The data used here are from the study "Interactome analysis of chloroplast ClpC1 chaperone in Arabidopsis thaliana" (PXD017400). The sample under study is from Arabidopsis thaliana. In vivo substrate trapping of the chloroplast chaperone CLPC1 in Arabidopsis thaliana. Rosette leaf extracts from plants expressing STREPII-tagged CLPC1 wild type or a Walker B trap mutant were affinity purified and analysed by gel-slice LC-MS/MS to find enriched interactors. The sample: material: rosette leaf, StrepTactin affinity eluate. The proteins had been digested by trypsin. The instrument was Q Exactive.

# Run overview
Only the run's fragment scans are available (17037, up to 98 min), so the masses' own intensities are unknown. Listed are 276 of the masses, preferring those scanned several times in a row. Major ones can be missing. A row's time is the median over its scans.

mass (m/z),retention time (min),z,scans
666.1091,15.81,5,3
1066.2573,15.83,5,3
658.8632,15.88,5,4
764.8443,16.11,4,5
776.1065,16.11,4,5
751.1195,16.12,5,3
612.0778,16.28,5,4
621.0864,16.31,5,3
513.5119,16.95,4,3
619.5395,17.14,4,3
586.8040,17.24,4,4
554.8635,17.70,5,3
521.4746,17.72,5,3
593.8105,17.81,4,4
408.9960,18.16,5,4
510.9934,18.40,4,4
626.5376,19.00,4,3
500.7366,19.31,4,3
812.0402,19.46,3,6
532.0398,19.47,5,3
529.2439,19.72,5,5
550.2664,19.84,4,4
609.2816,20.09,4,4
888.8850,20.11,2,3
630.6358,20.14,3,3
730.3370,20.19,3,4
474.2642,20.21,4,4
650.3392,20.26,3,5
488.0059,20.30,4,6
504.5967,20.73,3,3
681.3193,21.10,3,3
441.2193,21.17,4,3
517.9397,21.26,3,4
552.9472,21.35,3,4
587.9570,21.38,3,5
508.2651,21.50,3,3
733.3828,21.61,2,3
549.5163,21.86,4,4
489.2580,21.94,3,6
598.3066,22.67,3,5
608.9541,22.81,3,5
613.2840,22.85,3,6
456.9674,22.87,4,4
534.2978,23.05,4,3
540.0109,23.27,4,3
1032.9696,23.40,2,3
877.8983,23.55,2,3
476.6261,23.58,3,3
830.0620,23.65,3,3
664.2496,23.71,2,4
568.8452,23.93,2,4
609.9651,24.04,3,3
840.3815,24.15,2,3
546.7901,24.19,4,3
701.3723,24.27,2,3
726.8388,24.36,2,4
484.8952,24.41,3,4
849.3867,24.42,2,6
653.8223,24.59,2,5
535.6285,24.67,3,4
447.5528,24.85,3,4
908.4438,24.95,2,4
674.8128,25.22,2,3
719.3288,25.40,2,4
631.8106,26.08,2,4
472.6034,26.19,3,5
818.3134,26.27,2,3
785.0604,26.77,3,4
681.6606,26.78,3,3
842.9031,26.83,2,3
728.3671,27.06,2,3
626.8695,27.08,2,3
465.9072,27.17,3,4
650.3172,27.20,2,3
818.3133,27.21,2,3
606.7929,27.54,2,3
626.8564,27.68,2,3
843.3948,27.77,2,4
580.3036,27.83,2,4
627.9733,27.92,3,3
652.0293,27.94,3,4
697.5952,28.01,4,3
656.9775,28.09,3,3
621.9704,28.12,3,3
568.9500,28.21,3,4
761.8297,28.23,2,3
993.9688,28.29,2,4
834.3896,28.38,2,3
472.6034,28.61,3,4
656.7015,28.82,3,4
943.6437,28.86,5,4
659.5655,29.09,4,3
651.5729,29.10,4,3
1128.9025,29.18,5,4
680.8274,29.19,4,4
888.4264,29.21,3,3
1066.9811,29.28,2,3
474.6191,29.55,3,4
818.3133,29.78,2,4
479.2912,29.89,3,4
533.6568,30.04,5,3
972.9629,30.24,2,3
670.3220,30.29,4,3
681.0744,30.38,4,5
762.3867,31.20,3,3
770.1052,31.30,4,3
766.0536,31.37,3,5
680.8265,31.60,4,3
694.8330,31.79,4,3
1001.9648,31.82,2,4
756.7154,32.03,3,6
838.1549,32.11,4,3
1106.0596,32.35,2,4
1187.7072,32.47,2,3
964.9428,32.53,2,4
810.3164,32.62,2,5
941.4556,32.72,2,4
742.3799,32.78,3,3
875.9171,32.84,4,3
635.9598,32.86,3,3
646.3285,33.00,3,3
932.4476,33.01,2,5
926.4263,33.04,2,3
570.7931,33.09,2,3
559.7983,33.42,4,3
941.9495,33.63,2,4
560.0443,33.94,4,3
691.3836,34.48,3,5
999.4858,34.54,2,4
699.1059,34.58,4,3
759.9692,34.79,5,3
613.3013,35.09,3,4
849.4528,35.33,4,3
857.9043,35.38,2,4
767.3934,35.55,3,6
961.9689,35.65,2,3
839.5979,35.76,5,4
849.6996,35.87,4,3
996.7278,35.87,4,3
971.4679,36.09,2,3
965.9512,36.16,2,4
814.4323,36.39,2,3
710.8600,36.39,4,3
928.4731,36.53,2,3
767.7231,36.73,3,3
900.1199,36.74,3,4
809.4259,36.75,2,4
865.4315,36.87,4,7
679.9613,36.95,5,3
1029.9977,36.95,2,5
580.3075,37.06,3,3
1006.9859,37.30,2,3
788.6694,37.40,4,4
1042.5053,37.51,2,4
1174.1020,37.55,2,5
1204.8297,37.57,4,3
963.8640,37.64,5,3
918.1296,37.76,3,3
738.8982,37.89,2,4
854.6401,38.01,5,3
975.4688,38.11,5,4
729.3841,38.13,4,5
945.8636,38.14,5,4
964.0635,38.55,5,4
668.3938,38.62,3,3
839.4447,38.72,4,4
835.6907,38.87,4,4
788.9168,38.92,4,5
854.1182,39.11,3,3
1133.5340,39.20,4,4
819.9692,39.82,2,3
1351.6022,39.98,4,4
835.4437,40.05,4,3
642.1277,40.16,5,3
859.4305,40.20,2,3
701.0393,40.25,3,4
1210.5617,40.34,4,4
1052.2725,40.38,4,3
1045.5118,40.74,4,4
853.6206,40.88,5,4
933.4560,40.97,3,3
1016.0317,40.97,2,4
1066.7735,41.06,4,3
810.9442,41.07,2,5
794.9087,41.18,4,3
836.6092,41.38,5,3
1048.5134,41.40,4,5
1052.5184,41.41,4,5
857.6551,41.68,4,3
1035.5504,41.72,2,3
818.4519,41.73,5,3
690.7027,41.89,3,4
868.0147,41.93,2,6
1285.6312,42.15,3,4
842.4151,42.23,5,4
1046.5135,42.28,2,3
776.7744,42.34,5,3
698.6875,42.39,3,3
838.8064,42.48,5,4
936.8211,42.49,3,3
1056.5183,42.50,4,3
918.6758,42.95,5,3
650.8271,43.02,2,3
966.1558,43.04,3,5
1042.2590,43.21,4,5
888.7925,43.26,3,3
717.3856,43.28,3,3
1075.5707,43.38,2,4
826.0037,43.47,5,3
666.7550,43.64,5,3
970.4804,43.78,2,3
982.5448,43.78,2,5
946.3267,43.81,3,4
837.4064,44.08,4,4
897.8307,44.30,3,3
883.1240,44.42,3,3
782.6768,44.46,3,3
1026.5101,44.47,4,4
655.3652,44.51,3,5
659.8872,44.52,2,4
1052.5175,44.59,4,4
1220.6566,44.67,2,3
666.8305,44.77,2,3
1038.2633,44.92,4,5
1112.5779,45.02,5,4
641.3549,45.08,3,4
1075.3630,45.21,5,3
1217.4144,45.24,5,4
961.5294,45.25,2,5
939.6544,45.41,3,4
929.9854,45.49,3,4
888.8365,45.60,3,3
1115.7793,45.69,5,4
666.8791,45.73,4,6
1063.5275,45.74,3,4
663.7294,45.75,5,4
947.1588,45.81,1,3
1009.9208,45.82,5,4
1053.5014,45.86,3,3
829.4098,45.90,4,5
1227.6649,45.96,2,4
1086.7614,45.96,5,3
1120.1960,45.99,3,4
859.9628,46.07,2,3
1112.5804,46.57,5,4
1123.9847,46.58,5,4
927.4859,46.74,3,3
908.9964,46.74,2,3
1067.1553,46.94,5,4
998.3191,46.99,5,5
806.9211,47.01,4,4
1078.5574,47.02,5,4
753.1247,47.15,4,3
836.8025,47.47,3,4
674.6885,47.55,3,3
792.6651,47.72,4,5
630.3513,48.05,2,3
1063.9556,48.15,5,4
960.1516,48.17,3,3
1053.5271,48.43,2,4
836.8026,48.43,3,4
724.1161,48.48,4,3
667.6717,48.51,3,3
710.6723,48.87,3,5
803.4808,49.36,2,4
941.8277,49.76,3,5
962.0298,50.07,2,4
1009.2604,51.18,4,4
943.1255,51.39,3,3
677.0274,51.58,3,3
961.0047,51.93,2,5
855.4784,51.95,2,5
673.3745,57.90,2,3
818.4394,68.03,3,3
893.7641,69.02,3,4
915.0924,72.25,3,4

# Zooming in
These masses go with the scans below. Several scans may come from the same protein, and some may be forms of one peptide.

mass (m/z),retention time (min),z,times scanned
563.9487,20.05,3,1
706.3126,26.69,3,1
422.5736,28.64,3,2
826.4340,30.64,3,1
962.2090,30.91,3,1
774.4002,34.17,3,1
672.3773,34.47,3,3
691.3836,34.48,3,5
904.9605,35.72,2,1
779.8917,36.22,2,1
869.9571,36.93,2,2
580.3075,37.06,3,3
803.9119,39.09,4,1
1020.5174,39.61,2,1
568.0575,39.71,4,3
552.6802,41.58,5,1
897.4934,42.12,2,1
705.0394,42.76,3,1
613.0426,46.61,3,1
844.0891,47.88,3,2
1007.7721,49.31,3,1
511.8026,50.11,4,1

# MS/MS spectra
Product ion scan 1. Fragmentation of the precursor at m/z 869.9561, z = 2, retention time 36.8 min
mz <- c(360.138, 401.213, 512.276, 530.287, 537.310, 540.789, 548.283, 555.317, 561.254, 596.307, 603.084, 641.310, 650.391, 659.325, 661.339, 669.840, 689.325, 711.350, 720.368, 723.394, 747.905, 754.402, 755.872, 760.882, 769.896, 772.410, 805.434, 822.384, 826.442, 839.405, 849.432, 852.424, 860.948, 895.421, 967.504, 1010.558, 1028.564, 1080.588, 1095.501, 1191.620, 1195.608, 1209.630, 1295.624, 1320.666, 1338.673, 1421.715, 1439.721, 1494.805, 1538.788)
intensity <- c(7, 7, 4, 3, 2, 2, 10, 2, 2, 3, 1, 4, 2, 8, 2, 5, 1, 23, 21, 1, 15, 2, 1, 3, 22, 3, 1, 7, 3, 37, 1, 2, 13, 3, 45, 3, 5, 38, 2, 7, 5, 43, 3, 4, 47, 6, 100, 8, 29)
Labelled peaks: {"int(TEE)": 360.138, "y3": 401.213, "b5-H2O": 512.276, "b5": 530.287, "y8^2": 540.789, "y4": 548.283, "b6-H2O": 641.310, "b6": 659.325, "b11-NH3^2": 661.339, "y5": 711.350, "y11^2": 720.368, "b12^2": 747.905, "b7-H2O": 754.402, "y12-H2O^2": 760.882, "y12^2": 769.896, "b7": 772.410, "y6-NH3": 822.384, "y13^2": 826.442, "y6": 839.405, "precursor-H2O^2": 860.948, "y7": 967.504, "b9-H2O": 1010.558, "b9": 1028.564, "y8": 1080.588, "b10": 1191.620, "y9": 1209.630, "b11-H2O": 1320.666, "y11-H2O": 1421.715, "y11": 1439.721, "b12": 1494.805, "y12": 1538.788}
Possible sequences: {"SLVTEELKQYFRPE": "99%"}

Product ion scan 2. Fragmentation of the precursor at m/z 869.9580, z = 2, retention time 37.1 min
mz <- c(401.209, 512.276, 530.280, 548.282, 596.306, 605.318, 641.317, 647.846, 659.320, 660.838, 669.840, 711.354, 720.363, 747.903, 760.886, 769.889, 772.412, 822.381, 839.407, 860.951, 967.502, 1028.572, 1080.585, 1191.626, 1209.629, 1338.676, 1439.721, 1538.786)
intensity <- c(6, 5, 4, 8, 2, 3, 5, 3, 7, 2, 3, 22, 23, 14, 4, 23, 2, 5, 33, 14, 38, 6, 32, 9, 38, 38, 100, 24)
Same precursor as scan 1 and at about the same time. Recurring here: that scan's y6, y7, y8, y9, y11, y11^2, y12 and y12^2.
Labelled peaks: {"y3": 401.209, "b5-H2O": 512.276, "b5": 530.280, "y4": 548.282, "y9^2": 605.318, "b6-H2O": 641.317, "b6": 659.320, "b11-H2O^2": 660.838, "y5": 711.354, "y11^2": 720.363, "b12^2": 747.903, "y12-H2O^2": 760.886, "y12^2": 769.889, "b7": 772.412, "y6-NH3": 822.381, "y6": 839.407, "precursor-H2O^2": 860.951, "y7": 967.502, "b9": 1028.572, "y8": 1080.585, "b10": 1191.626, "y9": 1209.629, "y11": 1439.721, "y12": 1538.786}
Possible sequences: {"SLVTEELKQYFRPE": "99%"}

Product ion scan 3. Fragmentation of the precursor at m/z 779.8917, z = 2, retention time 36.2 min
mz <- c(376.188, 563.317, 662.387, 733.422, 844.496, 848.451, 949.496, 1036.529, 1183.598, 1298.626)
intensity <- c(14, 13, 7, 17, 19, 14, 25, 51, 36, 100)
Labelled peaks: {"b3": 376.188, "y5": 563.317, "y6": 662.387, "y7": 733.422, "y8": 848.451, "y9": 949.496, "y10": 1036.529, "y11": 1183.598, "y12": 1298.626}
Possible sequences: {"FIDFSTDAVSLSTR": "99%"}

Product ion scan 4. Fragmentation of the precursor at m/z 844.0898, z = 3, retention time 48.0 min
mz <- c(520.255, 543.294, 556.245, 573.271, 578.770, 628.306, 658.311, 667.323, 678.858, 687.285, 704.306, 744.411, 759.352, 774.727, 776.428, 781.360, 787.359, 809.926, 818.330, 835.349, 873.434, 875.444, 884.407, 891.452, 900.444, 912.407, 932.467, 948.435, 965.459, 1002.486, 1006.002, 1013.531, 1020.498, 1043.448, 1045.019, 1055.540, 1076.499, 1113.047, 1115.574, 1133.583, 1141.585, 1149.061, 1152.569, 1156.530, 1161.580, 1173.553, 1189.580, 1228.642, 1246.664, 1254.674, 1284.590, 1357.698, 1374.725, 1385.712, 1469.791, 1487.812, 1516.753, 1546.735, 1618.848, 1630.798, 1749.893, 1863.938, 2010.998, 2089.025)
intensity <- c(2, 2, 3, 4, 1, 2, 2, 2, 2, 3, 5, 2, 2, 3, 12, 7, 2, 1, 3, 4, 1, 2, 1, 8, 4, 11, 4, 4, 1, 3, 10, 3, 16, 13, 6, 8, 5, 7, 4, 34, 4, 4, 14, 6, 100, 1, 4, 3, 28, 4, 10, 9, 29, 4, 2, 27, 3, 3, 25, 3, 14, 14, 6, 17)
Labelled peaks: {"b5": 520.255, "int(PDVFN)": 573.271, "b10^2": 578.770, "b6": 667.323, "y12-H2O^2": 678.858, "int(PDVFNM)": 704.306, "y13^2": 744.411, "y20^3": 774.727, "y7": 776.428, "b7": 781.360, "y14^2": 809.926, "y8-H2O": 873.434, "y15^2": 875.444, "a8": 884.407, "y8": 891.452, "b8": 912.407, "y16^2": 932.467, "y9-H2O": 1002.486, "y17^2": 1006.002, "y9": 1020.498, "b9": 1043.448, "y18^2": 1055.540, "y19^2": 1113.047, "y10-H2O": 1115.574, "y10": 1133.583, "b20^2": 1149.061, "y20-H2O^2": 1152.569, "b10": 1156.530, "y20^2": 1161.580, "y11-H2O": 1228.642, "y11": 1246.664, "b11": 1284.590, "y12-NH3": 1357.698, "y12": 1374.725, "y13-H2O": 1469.791, "y13": 1487.812, "y14": 1618.848, "y15": 1749.893, "y16": 1863.938, "y17": 2010.998}
Possible sequences: {"AHPDVFNMMLQILEDGRLTDSK": "99%"}

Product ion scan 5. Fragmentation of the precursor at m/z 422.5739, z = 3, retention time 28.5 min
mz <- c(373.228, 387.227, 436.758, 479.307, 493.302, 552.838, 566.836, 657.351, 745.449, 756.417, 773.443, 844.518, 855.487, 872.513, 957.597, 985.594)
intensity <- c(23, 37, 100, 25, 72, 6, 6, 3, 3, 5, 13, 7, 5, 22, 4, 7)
Labelled peaks: {"b6^2": 387.227, "b7^2": 436.758, "b8^2": 493.302, "b9^2": 566.836, "b5-NH3": 657.351, "a6": 745.449, "b6-NH3": 756.417, "b6": 773.443, "a7": 844.518, "b7-NH3": 855.487, "b7": 872.513, "a8": 957.597, "b8": 985.594}
Possible sequences: {"RRPYTVVLFD": "80%"}

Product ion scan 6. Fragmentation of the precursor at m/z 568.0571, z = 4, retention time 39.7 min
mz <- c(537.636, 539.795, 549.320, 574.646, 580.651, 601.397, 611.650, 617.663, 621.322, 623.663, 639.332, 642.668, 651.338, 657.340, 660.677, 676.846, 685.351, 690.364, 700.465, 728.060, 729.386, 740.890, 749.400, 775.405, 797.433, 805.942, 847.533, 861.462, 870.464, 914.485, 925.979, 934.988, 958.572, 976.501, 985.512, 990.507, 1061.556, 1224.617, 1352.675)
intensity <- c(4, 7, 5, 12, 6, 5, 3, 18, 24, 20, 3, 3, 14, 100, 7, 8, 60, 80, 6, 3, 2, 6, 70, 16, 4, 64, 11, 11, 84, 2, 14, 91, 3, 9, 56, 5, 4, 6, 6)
Labelled peaks: {"y12^3": 537.636, "y8^2": 539.795, "y4": 549.320, "y13^3": 580.651, "y9^2": 621.322, "y14^3": 623.663, "y15^3": 657.340, "y10-NH3^2": 676.846, "y10^2": 685.351, "y16^3": 690.364, "y17^3": 728.060, "y11-NH3^2": 740.890, "y11^2": 749.400, "y6": 775.405, "y12-NH3^2": 797.433, "y12^2": 805.942, "y13-H2O^2": 861.462, "y13^2": 870.464, "y7-NH3": 914.485, "b15-NH3^2": 925.979, "y14^2": 934.988, "y15-H2O^2": 976.501, "y15^2": 985.512, "y8-NH3": 1061.556, "y9-NH3": 1224.617, "y10-NH3": 1352.675}
Possible sequences: {"SLVTEELKQYFRPEFLNR": "99%"}

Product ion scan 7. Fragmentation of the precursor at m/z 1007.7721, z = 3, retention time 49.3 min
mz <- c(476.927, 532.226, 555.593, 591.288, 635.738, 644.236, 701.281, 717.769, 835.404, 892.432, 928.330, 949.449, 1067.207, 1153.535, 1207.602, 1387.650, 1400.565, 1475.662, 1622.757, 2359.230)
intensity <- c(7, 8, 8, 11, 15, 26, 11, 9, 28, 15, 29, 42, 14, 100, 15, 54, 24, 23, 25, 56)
Labelled peaks: {"y6": 591.288, "b14^2": 644.236, "y8": 835.404, "y9": 892.432, "b11": 928.330, "y10": 949.449, "y12": 1153.535, "y14": 1387.650, "b15": 1400.565}
Possible sequences: {"EGM[Oxidation]GGGGGGHDPFDIFSSFFGGGPFGGNTSR": "90%"}

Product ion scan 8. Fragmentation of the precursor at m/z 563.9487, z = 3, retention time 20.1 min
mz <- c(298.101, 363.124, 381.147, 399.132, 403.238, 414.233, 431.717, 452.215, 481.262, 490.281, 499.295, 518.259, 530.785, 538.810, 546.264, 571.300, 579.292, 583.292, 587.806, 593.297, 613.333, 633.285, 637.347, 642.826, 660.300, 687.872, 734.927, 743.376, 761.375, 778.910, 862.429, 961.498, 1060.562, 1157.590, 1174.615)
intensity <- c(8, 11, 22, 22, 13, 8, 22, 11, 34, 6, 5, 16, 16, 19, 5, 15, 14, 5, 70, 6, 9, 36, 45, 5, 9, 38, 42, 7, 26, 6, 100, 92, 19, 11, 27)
Labelled peaks: {"b3-H2O": 298.101, "int(TVNV)": 414.233, "y7^2": 431.717, "y4": 518.259, "y9^2": 530.785, "y10-NH3^2": 579.292, "y10^2": 587.806, "y5": 633.285, "y11^2": 637.347, "y12^2": 687.872, "y6-H2O": 743.376, "y6": 761.375, "y7": 862.429, "y8": 961.498, "y9": 1060.562, "y10-NH3": 1157.590, "y10": 1174.615}
Possible sequences: {"EGETVNVVTKDDVER": "99%"}

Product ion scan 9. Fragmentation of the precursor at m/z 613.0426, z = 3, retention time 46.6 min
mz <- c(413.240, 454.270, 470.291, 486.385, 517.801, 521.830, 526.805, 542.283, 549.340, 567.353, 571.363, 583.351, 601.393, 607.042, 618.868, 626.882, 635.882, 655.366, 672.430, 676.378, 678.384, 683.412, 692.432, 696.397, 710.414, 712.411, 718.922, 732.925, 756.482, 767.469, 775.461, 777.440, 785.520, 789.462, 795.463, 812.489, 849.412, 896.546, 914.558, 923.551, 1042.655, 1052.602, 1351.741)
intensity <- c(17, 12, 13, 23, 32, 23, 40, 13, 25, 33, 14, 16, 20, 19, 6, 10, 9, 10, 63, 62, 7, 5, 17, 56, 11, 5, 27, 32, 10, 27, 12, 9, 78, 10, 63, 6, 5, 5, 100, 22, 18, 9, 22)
Labelled peaks: {"int(IADI)": 413.240, "b4": 454.270, "b9-H2O^2": 517.801, "y9^2": 521.830, "b9^2": 526.805, "b5-H2O": 549.340, "b5": 567.353, "y10^2": 571.363, "b10^2": 583.351, "y5": 601.393, "precursor-H2O^3": 607.042, "b11^2": 618.868, "y11-H2O^2": 626.882, "y11^2": 635.882, "y6": 672.430, "b12^2": 676.378, "b6-H2O": 678.384, "y12-H2O^2": 683.412, "y12^2": 692.432, "b6": 696.397, "b13^2": 732.925, "y13^2": 756.482, "a7": 767.469, "b7-H2O": 777.440, "y7": 785.520, "b14^2": 789.462, "b7": 795.463, "y8-H2O": 896.546, "y8": 914.558, "b8": 923.551, "y9": 1042.655, "b9": 1052.602, "b12": 1351.741}
Possible sequences: {"[Gln->pyro-Glu]-QLTKLEVKEIADILLK": "99%"}

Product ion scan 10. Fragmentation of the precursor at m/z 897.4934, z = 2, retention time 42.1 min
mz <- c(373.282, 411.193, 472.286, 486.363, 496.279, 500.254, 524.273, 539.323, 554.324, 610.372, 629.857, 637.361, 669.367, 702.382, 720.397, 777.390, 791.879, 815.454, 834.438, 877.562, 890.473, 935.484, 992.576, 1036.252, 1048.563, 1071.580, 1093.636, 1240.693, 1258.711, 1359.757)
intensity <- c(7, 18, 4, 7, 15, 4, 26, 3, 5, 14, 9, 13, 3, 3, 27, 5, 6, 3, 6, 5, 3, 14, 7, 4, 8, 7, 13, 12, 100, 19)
Labelled peaks: {"int(PLLTN)": 539.323, "y11^2": 629.857, "y6-H2O": 702.382, "y6": 720.397, "y7": 834.438, "y8": 935.484, "y9": 1048.563, "y11-H2O": 1240.693, "y11": 1258.711, "y12": 1359.757}
Possible sequences: {"TSVFTPLLTNPKLDTF": "90%"}

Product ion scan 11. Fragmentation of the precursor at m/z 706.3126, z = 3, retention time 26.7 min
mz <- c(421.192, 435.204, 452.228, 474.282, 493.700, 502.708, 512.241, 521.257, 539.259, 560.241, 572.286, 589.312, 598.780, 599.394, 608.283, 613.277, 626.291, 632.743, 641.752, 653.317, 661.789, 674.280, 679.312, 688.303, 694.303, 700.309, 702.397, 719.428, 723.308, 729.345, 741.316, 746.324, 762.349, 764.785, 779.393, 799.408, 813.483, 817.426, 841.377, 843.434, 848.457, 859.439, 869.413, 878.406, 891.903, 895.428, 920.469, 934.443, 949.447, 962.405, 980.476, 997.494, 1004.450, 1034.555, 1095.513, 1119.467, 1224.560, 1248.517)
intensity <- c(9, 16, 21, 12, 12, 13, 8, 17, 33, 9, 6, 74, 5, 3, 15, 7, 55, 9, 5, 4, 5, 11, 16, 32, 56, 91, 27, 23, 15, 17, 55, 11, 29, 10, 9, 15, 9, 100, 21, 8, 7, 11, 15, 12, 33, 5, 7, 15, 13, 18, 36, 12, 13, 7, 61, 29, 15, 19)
Labelled peaks: {"b7^2": 421.192, "y7^2": 435.204, "y3": 452.228, "b4": 474.282, "y4-H2O": 521.257, "y4": 539.259, "b9^2": 560.241, "b5-NH3": 572.286, "b5": 589.312, "y5-H2O": 608.283, "y5": 626.291, "precursor-H2O^3": 700.309, "b6": 702.397, "y6-H2O": 723.308, "y6": 741.316, "b12^2": 746.324, "b7": 841.377, "y7": 869.413, "b8": 1004.450, "b9": 1119.467, "b10": 1248.517}
Possible sequences: {"RIGFDLDYDEKDSSYNR with an aluminium ion in place of three protons (+23.958 Da); the site is not settled": "90%"}

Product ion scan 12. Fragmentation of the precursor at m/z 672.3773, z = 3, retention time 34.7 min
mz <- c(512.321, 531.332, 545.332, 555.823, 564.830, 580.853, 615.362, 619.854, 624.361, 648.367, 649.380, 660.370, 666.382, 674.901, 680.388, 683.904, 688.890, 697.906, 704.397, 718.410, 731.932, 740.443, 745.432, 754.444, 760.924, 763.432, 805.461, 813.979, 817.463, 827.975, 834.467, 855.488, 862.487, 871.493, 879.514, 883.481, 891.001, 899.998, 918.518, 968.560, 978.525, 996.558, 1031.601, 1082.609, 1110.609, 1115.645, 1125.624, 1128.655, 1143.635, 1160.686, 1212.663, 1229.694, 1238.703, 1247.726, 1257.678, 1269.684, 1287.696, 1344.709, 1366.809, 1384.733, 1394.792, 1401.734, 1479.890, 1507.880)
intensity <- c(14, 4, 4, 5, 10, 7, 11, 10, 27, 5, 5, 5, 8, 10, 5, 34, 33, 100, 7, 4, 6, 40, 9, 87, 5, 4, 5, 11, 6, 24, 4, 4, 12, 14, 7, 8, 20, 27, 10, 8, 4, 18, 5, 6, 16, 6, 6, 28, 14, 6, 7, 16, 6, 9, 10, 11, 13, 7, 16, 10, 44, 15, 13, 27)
Labelled peaks: {"b5": 512.321, "b10^2": 545.332, "b11^2": 580.853, "b12-H2O^2": 615.362, "b12^2": 624.361, "int(PNRPIA)": 649.380, "precursor-H2O^3": 666.382, "b13-H2O^2": 688.890, "b13^2": 697.906, "b14-H2O^2": 745.432, "b14^2": 754.444, "b15^2": 827.975, "b8-NH3": 862.487, "b16^2": 871.493, "b8": 879.514, "b17-H2O^2": 891.001, "b17^2": 899.998, "b11": 1160.686, "b12": 1247.726, "b13": 1394.792, "a14": 1479.890, "b14": 1507.880}
Possible sequences: {"VGLKNPNRPIASFIFSGPT": "99%"}

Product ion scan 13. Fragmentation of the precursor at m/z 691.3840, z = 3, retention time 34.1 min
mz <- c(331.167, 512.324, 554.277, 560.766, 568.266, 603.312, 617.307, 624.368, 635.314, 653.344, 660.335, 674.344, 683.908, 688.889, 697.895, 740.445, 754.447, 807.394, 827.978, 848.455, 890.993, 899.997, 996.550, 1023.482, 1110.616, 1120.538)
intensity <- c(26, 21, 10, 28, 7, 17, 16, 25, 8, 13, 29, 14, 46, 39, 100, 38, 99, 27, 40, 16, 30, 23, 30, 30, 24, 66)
Against scan 12, this peptide measures about 57.02 Da heavier. Recurring here: scan 12's b5, b12^2, b13^2, b14^2, b15^2 and b17^2.
Labelled peaks: {"y4": 331.167, "b5": 512.324, "b12^2": 624.368, "y7-H2O": 660.335, "b13-H2O^2": 688.889, "b13^2": 697.895, "b14^2": 754.447, "y8-H2O": 807.394, "b15^2": 827.978, "b17-H2O^2": 890.993, "b17^2": 899.997}
Possible sequences: {"VGLKNPNRPIASFIFSGPTG": "90%"}

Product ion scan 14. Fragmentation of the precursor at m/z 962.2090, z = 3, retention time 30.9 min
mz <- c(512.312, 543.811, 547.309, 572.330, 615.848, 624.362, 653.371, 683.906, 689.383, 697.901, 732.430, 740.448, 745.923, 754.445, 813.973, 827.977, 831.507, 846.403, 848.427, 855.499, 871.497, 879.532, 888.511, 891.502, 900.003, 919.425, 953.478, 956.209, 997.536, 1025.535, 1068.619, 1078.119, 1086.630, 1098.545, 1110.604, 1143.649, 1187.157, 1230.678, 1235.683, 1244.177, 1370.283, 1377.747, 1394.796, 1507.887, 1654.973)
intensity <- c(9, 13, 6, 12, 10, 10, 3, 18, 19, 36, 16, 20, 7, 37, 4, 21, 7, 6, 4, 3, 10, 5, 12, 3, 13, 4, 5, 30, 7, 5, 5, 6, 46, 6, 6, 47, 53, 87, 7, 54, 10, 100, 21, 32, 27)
Against scan 13, the neutral mass is about 812.47 Da heavier. Shared peaks include scan 13's b5, b12^2, b13^2, b14^2, b15^2 and b17^2. Moved by the same mass: scan 13's y4 to 1143.649 (y12 here).
Labelled peaks: {"b5": 512.312, "y11^2": 543.811, "y5": 547.309, "y12^2": 572.330, "y13^2": 615.848, "b12^2": 624.362, "y14^2": 689.383, "b13^2": 697.901, "y7": 732.430, "y15^2": 745.923, "b14^2": 754.445, "b15^2": 827.977, "y8": 831.507, "b16^2": 871.497, "b8": 879.532, "y9": 888.511, "b17-NH3^2": 891.502, "b17^2": 900.003, "precursor-H2O^3": 956.209, "y11-H2O": 1068.619, "y11": 1086.630, "y12": 1143.649, "y23^2": 1187.157, "y13": 1230.678, "y24-NH3^2": 1235.683, "y24^2": 1244.177, "y14": 1377.747, "b13": 1394.796, "b14": 1507.887, "b15": 1654.973}
Possible sequences: {"VGLKNPNRPIASFIFSGPTGVGKSELAK": "90%"}

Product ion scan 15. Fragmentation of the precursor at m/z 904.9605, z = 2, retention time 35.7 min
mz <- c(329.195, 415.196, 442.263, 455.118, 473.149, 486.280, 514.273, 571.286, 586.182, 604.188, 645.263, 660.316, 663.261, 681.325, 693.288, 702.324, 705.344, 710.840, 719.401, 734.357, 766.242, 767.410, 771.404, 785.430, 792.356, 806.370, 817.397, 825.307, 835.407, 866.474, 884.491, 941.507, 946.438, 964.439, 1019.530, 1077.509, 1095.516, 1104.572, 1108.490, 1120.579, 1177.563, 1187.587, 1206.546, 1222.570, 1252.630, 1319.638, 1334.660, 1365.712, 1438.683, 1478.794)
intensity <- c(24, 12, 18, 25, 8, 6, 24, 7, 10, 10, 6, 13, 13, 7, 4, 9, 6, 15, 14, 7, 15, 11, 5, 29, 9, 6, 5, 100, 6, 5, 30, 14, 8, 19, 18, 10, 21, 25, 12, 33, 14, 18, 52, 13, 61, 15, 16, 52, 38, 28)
Labelled peaks: {"int(PPGY)": 415.196, "int(PPGYVG)": 571.286, "y7": 705.344, "b8-H2O": 767.410, "b9-H2O": 866.474, "b9": 884.491, "b10": 941.507, "b11": 1104.572, "b13": 1334.660, "y14": 1438.683}
Possible sequences: {"LIGSPPGYVGYTEGGQLT": "90%"}

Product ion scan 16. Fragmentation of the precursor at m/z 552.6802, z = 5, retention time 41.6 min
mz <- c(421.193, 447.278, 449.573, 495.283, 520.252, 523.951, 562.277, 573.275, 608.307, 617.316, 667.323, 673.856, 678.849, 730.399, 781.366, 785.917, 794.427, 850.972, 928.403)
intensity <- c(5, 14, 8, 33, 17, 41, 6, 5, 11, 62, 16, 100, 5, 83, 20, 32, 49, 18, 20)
Compared with scan 4, this peptide measures about 229.12 Da heavier. The peaks in common include scan 4's b5, b6 and b7.
Labelled peaks: {"y12^3": 449.573, "y9^2": 495.283, "b5": 520.252, "y11-H2O^2": 608.307, "y11^2": 617.316, "b6": 667.323, "y12^2": 673.856, "y13^2": 730.399, "b7": 781.366, "y14-NH3^2": 785.917, "y14^2": 794.427, "y15^2": 850.972, "b8": 928.403}
Possible sequences: {"AHPDVFNM[Oxidation]MLQILEDGRLTDSKGR": "75%", "AHPDVFNMM[Oxidation]LQILEDGRLTDSKGR": "15%"}
The site of the modification is ambiguous.

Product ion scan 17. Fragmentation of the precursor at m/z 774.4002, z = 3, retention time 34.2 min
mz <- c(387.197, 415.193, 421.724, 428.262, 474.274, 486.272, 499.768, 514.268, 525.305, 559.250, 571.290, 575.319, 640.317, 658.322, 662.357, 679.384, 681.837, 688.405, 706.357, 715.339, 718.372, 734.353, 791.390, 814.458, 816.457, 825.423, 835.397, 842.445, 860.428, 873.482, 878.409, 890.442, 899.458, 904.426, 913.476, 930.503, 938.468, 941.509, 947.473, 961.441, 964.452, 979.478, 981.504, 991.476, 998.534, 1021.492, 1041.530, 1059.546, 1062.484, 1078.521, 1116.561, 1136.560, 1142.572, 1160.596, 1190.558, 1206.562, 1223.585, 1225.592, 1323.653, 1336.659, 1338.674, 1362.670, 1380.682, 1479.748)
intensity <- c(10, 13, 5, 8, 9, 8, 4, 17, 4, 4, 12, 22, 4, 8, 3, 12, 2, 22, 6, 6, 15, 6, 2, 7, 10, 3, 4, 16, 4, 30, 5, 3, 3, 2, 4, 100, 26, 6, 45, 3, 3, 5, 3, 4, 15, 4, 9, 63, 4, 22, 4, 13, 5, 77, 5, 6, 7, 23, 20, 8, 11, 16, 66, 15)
Labelled peaks: {"y4": 474.274, "int(PPGYV)": 514.268, "b5": 525.305, "int(PPGYVG)": 571.290, "y5": 575.319, "b7": 679.384, "y13-H2O^2": 681.837, "y6": 688.405, "y7": 816.457, "b8": 842.445, "y8": 873.482, "y17-NH3^2": 890.442, "y9-NH3": 913.476, "y9": 930.503, "y18-H2O^2": 938.468, "b9": 941.509, "y18^2": 947.473, "b10": 998.534, "y10-H2O": 1041.530, "y10": 1059.546, "y11-H2O": 1142.572, "y11": 1160.596, "y12": 1323.653, "y13-H2O": 1362.670, "y13": 1380.682, "y14": 1479.748}
Possible sequences: {"[Carbamidomethyl]-LIGSPPGYVGYTEGGQLTEAVR": "45%"}

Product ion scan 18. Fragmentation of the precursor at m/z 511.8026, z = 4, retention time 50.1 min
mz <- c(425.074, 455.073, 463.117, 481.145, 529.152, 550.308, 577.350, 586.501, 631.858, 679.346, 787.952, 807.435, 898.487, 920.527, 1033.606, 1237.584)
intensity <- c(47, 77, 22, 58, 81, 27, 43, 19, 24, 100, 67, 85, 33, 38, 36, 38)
Labelled peaks: {"y4": 550.308, "y5": 679.346, "y13^2": 787.952, "y6": 807.435, "b8": 898.487, "y7": 920.527, "y8": 1033.606}
Possible sequences: {"LEVKEIADILLKEVFER": "90%"}

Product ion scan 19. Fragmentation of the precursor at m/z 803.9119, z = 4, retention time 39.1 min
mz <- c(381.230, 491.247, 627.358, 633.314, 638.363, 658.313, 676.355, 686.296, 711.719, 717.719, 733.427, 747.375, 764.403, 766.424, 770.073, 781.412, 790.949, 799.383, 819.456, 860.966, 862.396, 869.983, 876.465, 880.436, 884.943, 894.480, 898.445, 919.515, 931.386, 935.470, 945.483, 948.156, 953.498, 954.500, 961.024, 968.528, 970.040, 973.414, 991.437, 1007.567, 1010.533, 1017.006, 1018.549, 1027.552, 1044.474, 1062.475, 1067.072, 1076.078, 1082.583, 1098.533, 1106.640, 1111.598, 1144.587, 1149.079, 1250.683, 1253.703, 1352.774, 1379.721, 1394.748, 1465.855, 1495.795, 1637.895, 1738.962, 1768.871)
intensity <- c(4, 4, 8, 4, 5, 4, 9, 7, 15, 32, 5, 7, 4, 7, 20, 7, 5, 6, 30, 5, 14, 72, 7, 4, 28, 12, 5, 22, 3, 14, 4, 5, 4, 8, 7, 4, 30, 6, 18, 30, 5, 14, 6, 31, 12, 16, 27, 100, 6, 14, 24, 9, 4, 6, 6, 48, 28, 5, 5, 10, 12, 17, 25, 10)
Labelled peaks: {"y3": 381.230, "b4": 491.247, "y10^2": 627.358, "y5": 638.363, "b6-H2O": 658.313, "y19^3": 717.719, "y12^2": 733.427, "b7": 747.375, "y6": 766.424, "y13^2": 790.949, "y14^2": 819.456, "y15-H2O^2": 860.966, "b8": 862.396, "y15^2": 869.983, "y7-H2O": 876.465, "y7": 894.480, "y16^2": 919.515, "y17-H2O^2": 961.024, "y17^2": 970.040, "b9": 991.437, "y8": 1007.567, "y18-H2O^2": 1018.549, "y18^2": 1027.552, "b10-H2O": 1044.474, "b10": 1062.475, "y19-H2O^2": 1067.072, "y19^2": 1076.078, "y9": 1106.640, "y20^2": 1111.598, "y10": 1253.703, "y11": 1352.774, "y12": 1465.855, "y14": 1637.895, "y15": 1738.962}
Possible sequences: {"ITFEGQADEAPDTVTGDIVFVLQQKEHPK": "99%"}

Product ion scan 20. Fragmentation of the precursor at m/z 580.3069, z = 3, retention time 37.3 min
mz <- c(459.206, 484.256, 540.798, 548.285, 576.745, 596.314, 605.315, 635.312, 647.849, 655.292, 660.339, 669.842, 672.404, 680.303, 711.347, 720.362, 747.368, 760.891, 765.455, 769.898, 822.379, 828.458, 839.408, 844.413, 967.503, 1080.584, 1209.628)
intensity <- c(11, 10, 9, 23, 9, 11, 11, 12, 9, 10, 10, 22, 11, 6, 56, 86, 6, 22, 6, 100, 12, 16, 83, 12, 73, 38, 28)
Same neutral mass as scan 1, in a different charge state. The peaks in common include scan 1's y5, y6, y7, y8, y8^2, y9, y11^2 and y12^2.
Labelled peaks: {"int(VTEE)": 459.206, "y7^2": 484.256, "y8^2": 540.798, "y4": 548.285, "b10^2": 596.314, "y9^2": 605.315, "b11^2": 669.842, "y5": 711.347, "y11^2": 720.362, "y12-H2O^2": 760.891, "y12^2": 769.898, "y6-NH3": 822.379, "y6": 839.408, "y7": 967.503, "y8": 1080.584, "y9": 1209.628}
Possible sequences: {"SLVTEELKQYFRPE": "99%"}

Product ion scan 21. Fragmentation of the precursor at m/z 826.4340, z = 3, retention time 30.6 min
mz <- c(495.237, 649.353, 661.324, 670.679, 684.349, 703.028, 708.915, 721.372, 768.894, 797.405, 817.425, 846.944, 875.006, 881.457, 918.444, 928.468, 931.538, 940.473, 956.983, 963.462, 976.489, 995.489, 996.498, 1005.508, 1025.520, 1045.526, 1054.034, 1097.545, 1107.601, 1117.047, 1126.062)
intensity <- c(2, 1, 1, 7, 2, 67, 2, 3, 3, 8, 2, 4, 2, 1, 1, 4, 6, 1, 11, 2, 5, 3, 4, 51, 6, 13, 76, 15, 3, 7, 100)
Labelled peaks: {"y13^2": 768.894, "y14^2": 797.405, "y15^2": 846.944, "y16^2": 928.468, "y17^2": 956.983, "y18-H2O^2": 996.498, "y18^2": 1005.508, "y19-NH3^2": 1045.526, "y19^2": 1054.034, "y20^2": 1097.545, "y21-H2O^2": 1117.047, "y21^2": 1126.062}
Possible sequences: {"LIGSPPGYVGYTE[Carbamidomethyl]GGQLTEAVRR": "20%", "LIGSPPGYVGYTEGGQLTE[Carbamidomethyl]AVRR": "15%"}
The site of the modification is ambiguous.

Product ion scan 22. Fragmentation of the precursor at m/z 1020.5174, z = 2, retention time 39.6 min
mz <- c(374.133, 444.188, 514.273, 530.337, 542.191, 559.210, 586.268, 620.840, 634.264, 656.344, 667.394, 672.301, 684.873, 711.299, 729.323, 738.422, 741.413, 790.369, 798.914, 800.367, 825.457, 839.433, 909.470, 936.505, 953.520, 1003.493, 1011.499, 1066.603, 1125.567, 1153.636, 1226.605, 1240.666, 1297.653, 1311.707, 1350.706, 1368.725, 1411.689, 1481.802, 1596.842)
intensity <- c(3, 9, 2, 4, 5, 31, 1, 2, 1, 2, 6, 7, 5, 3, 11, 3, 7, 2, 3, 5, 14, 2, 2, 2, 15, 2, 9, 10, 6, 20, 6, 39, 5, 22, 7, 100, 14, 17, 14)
Labelled peaks: {"b4": 444.188, "y4": 530.337, "b5-NH3": 542.191, "b5": 559.210, "y11^2": 620.840, "y12^2": 656.344, "y5": 667.394, "b6": 672.301, "y13^2": 684.873, "b7-H2O": 711.299, "b7": 729.323, "y6": 738.422, "y14^2": 741.413, "y15^2": 798.914, "b8": 800.367, "y7": 825.457, "y8-NH3": 936.505, "y8": 953.520, "precursor-H2O^2": 1011.499, "y9": 1066.603, "y10": 1153.636, "y11": 1240.666, "y12": 1311.707, "y13-H2O": 1350.706, "y13": 1368.725, "y14": 1481.802, "y15": 1596.842}
Possible sequences: {"[Gln->pyro-Glu]-QGFQDLGASSLQSAHELLR": "99%"}

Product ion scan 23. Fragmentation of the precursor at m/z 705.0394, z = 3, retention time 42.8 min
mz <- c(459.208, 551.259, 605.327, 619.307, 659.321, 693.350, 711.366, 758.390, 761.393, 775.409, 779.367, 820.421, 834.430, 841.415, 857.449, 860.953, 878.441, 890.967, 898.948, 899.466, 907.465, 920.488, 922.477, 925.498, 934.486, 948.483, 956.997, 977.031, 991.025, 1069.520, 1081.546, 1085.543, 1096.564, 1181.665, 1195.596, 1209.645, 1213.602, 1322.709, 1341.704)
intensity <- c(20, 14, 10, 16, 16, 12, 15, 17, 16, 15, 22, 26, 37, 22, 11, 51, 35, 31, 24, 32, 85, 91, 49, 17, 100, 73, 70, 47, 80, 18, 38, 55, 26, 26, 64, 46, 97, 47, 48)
Compared with scan 2, the neutral mass is about 374.19 Da heavier. Recurring here: scan 2's b6. Shifted by that mass: that scan's y3 to 775.409 (y6 here), y4 to 922.477 (y7 here), y5 to 1085.543 (y8 here), y6 to 1213.602 (y9 here), y7 to 1341.704 (y10 here).
Labelled peaks: {"int(VTEE)": 459.208, "y5": 619.307, "b6": 659.321, "y6-NH3": 758.390, "y6": 775.409, "b14^2": 860.953, "y14-NH3^2": 898.948, "y14^2": 907.465, "y7": 922.477, "b15^2": 934.486, "y15-NH3^2": 948.483, "y15^2": 956.997, "b16^2": 991.025, "y8": 1085.543, "y9-H2O": 1195.596, "y9": 1213.602, "y10": 1341.704}
Possible sequences: {"SLVTEELKQYFRPEFLN": "99%"}

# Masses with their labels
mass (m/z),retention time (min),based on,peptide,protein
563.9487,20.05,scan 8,EGETVNVVTKDDVER,At1g16350
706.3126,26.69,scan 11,"RIGFDLDYDEKDSSYNR, carrying an aluminium ion in place of three protons (+23.958 Da) at an undetermined site",CLPC1
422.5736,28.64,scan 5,RRPYTVVLFD (uncertain),"CLPC1, if the peptide is right"
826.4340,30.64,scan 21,LIGSPPGYVGYTE[Carbamidomethyl]GGQLTEAVRR (only a guess),"CLPC1 (or a close relative), if the peptide is right"
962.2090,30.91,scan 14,VGLKNPNRPIASFIFSGPTGVGKSELAK,CLPC1 (or a close relative)
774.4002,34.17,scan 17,[Carbamidomethyl]-LIGSPPGYVGYTEGGQLTEAVR (only a guess),"CLPC1 (or a close relative), if the peptide is right"
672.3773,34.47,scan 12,VGLKNPNRPIASFIFSGPT,CLPC1 (or a close relative)
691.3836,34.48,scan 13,VGLKNPNRPIASFIFSGPTG,CLPC1 (or a close relative)
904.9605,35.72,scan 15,LIGSPPGYVGYTEGGQLT,CLPC1 (or a close relative)
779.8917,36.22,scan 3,FIDFSTDAVSLSTR,At1g16350 (or a close relative)
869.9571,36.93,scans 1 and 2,SLVTEELKQYFRPE,CLPC1 (or a close relative)
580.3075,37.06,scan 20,SLVTEELKQYFRPE,CLPC1 (or a close relative)
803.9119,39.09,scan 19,ITFEGQADEAPDTVTGDIVFVLQQKEHPK,ATJ3
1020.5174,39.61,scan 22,[Gln->pyro-Glu]-QGFQDLGASSLQSAHELLR,At1g16350
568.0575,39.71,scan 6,SLVTEELKQYFRPEFLNR,CLPC1 (or a close relative)
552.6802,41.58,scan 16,AHPDVFNM[Oxidation]MLQILEDGRLTDSKGR (site uncertain),CLPC1 (or a close relative)
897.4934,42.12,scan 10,TSVFTPLLTNPKLDTF,F15G16.210
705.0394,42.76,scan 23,SLVTEELKQYFRPEFLN,CLPC1 (or a close relative)
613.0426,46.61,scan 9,[Gln->pyro-Glu]-QLTKLEVKEIADILLK,CLPC1
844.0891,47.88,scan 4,AHPDVFNMMLQILEDGRLTDSK,CLPC1 (or a close relative)
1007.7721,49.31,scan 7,EGM[Oxidation]GGGGGGHDPFDIFSSFFGGGPFGGNTSR,ATJ3
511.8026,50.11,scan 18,LEVKEIADILLKEVFER,CLPC1

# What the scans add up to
- Scans 1, 2, 4, 6, 9, 11, 12, 13, 14, 15, 16, 18, 20 and 23: 12 peptides of Chaperone protein ClpC1, chloroplastic (CLPC1, Q9FI56). These scans cover residues 629-656, 686-703, 722-745, 771-787, 790-807 and 816-836 of its 929 residues. 9 of the peptides could also come from a close relative. Scans 5, 17 and 21 may belong here too.
- Scans 3, 8 and 22: 3 peptides of Inosine-5'-monophosphate dehydrogenase 2 (At1g16350, Q9SA34). These scans cover residues 31-44, 202-216 and 454-472 of its 502 residues. 1 of the peptides could also come from a close relative.
- Scans 7 and 19: 2 peptides of Chaperone protein dnaJ 3 (ATJ3, Q94AW8). These scans cover residues 81-111 and 236-264 of its 420 residues.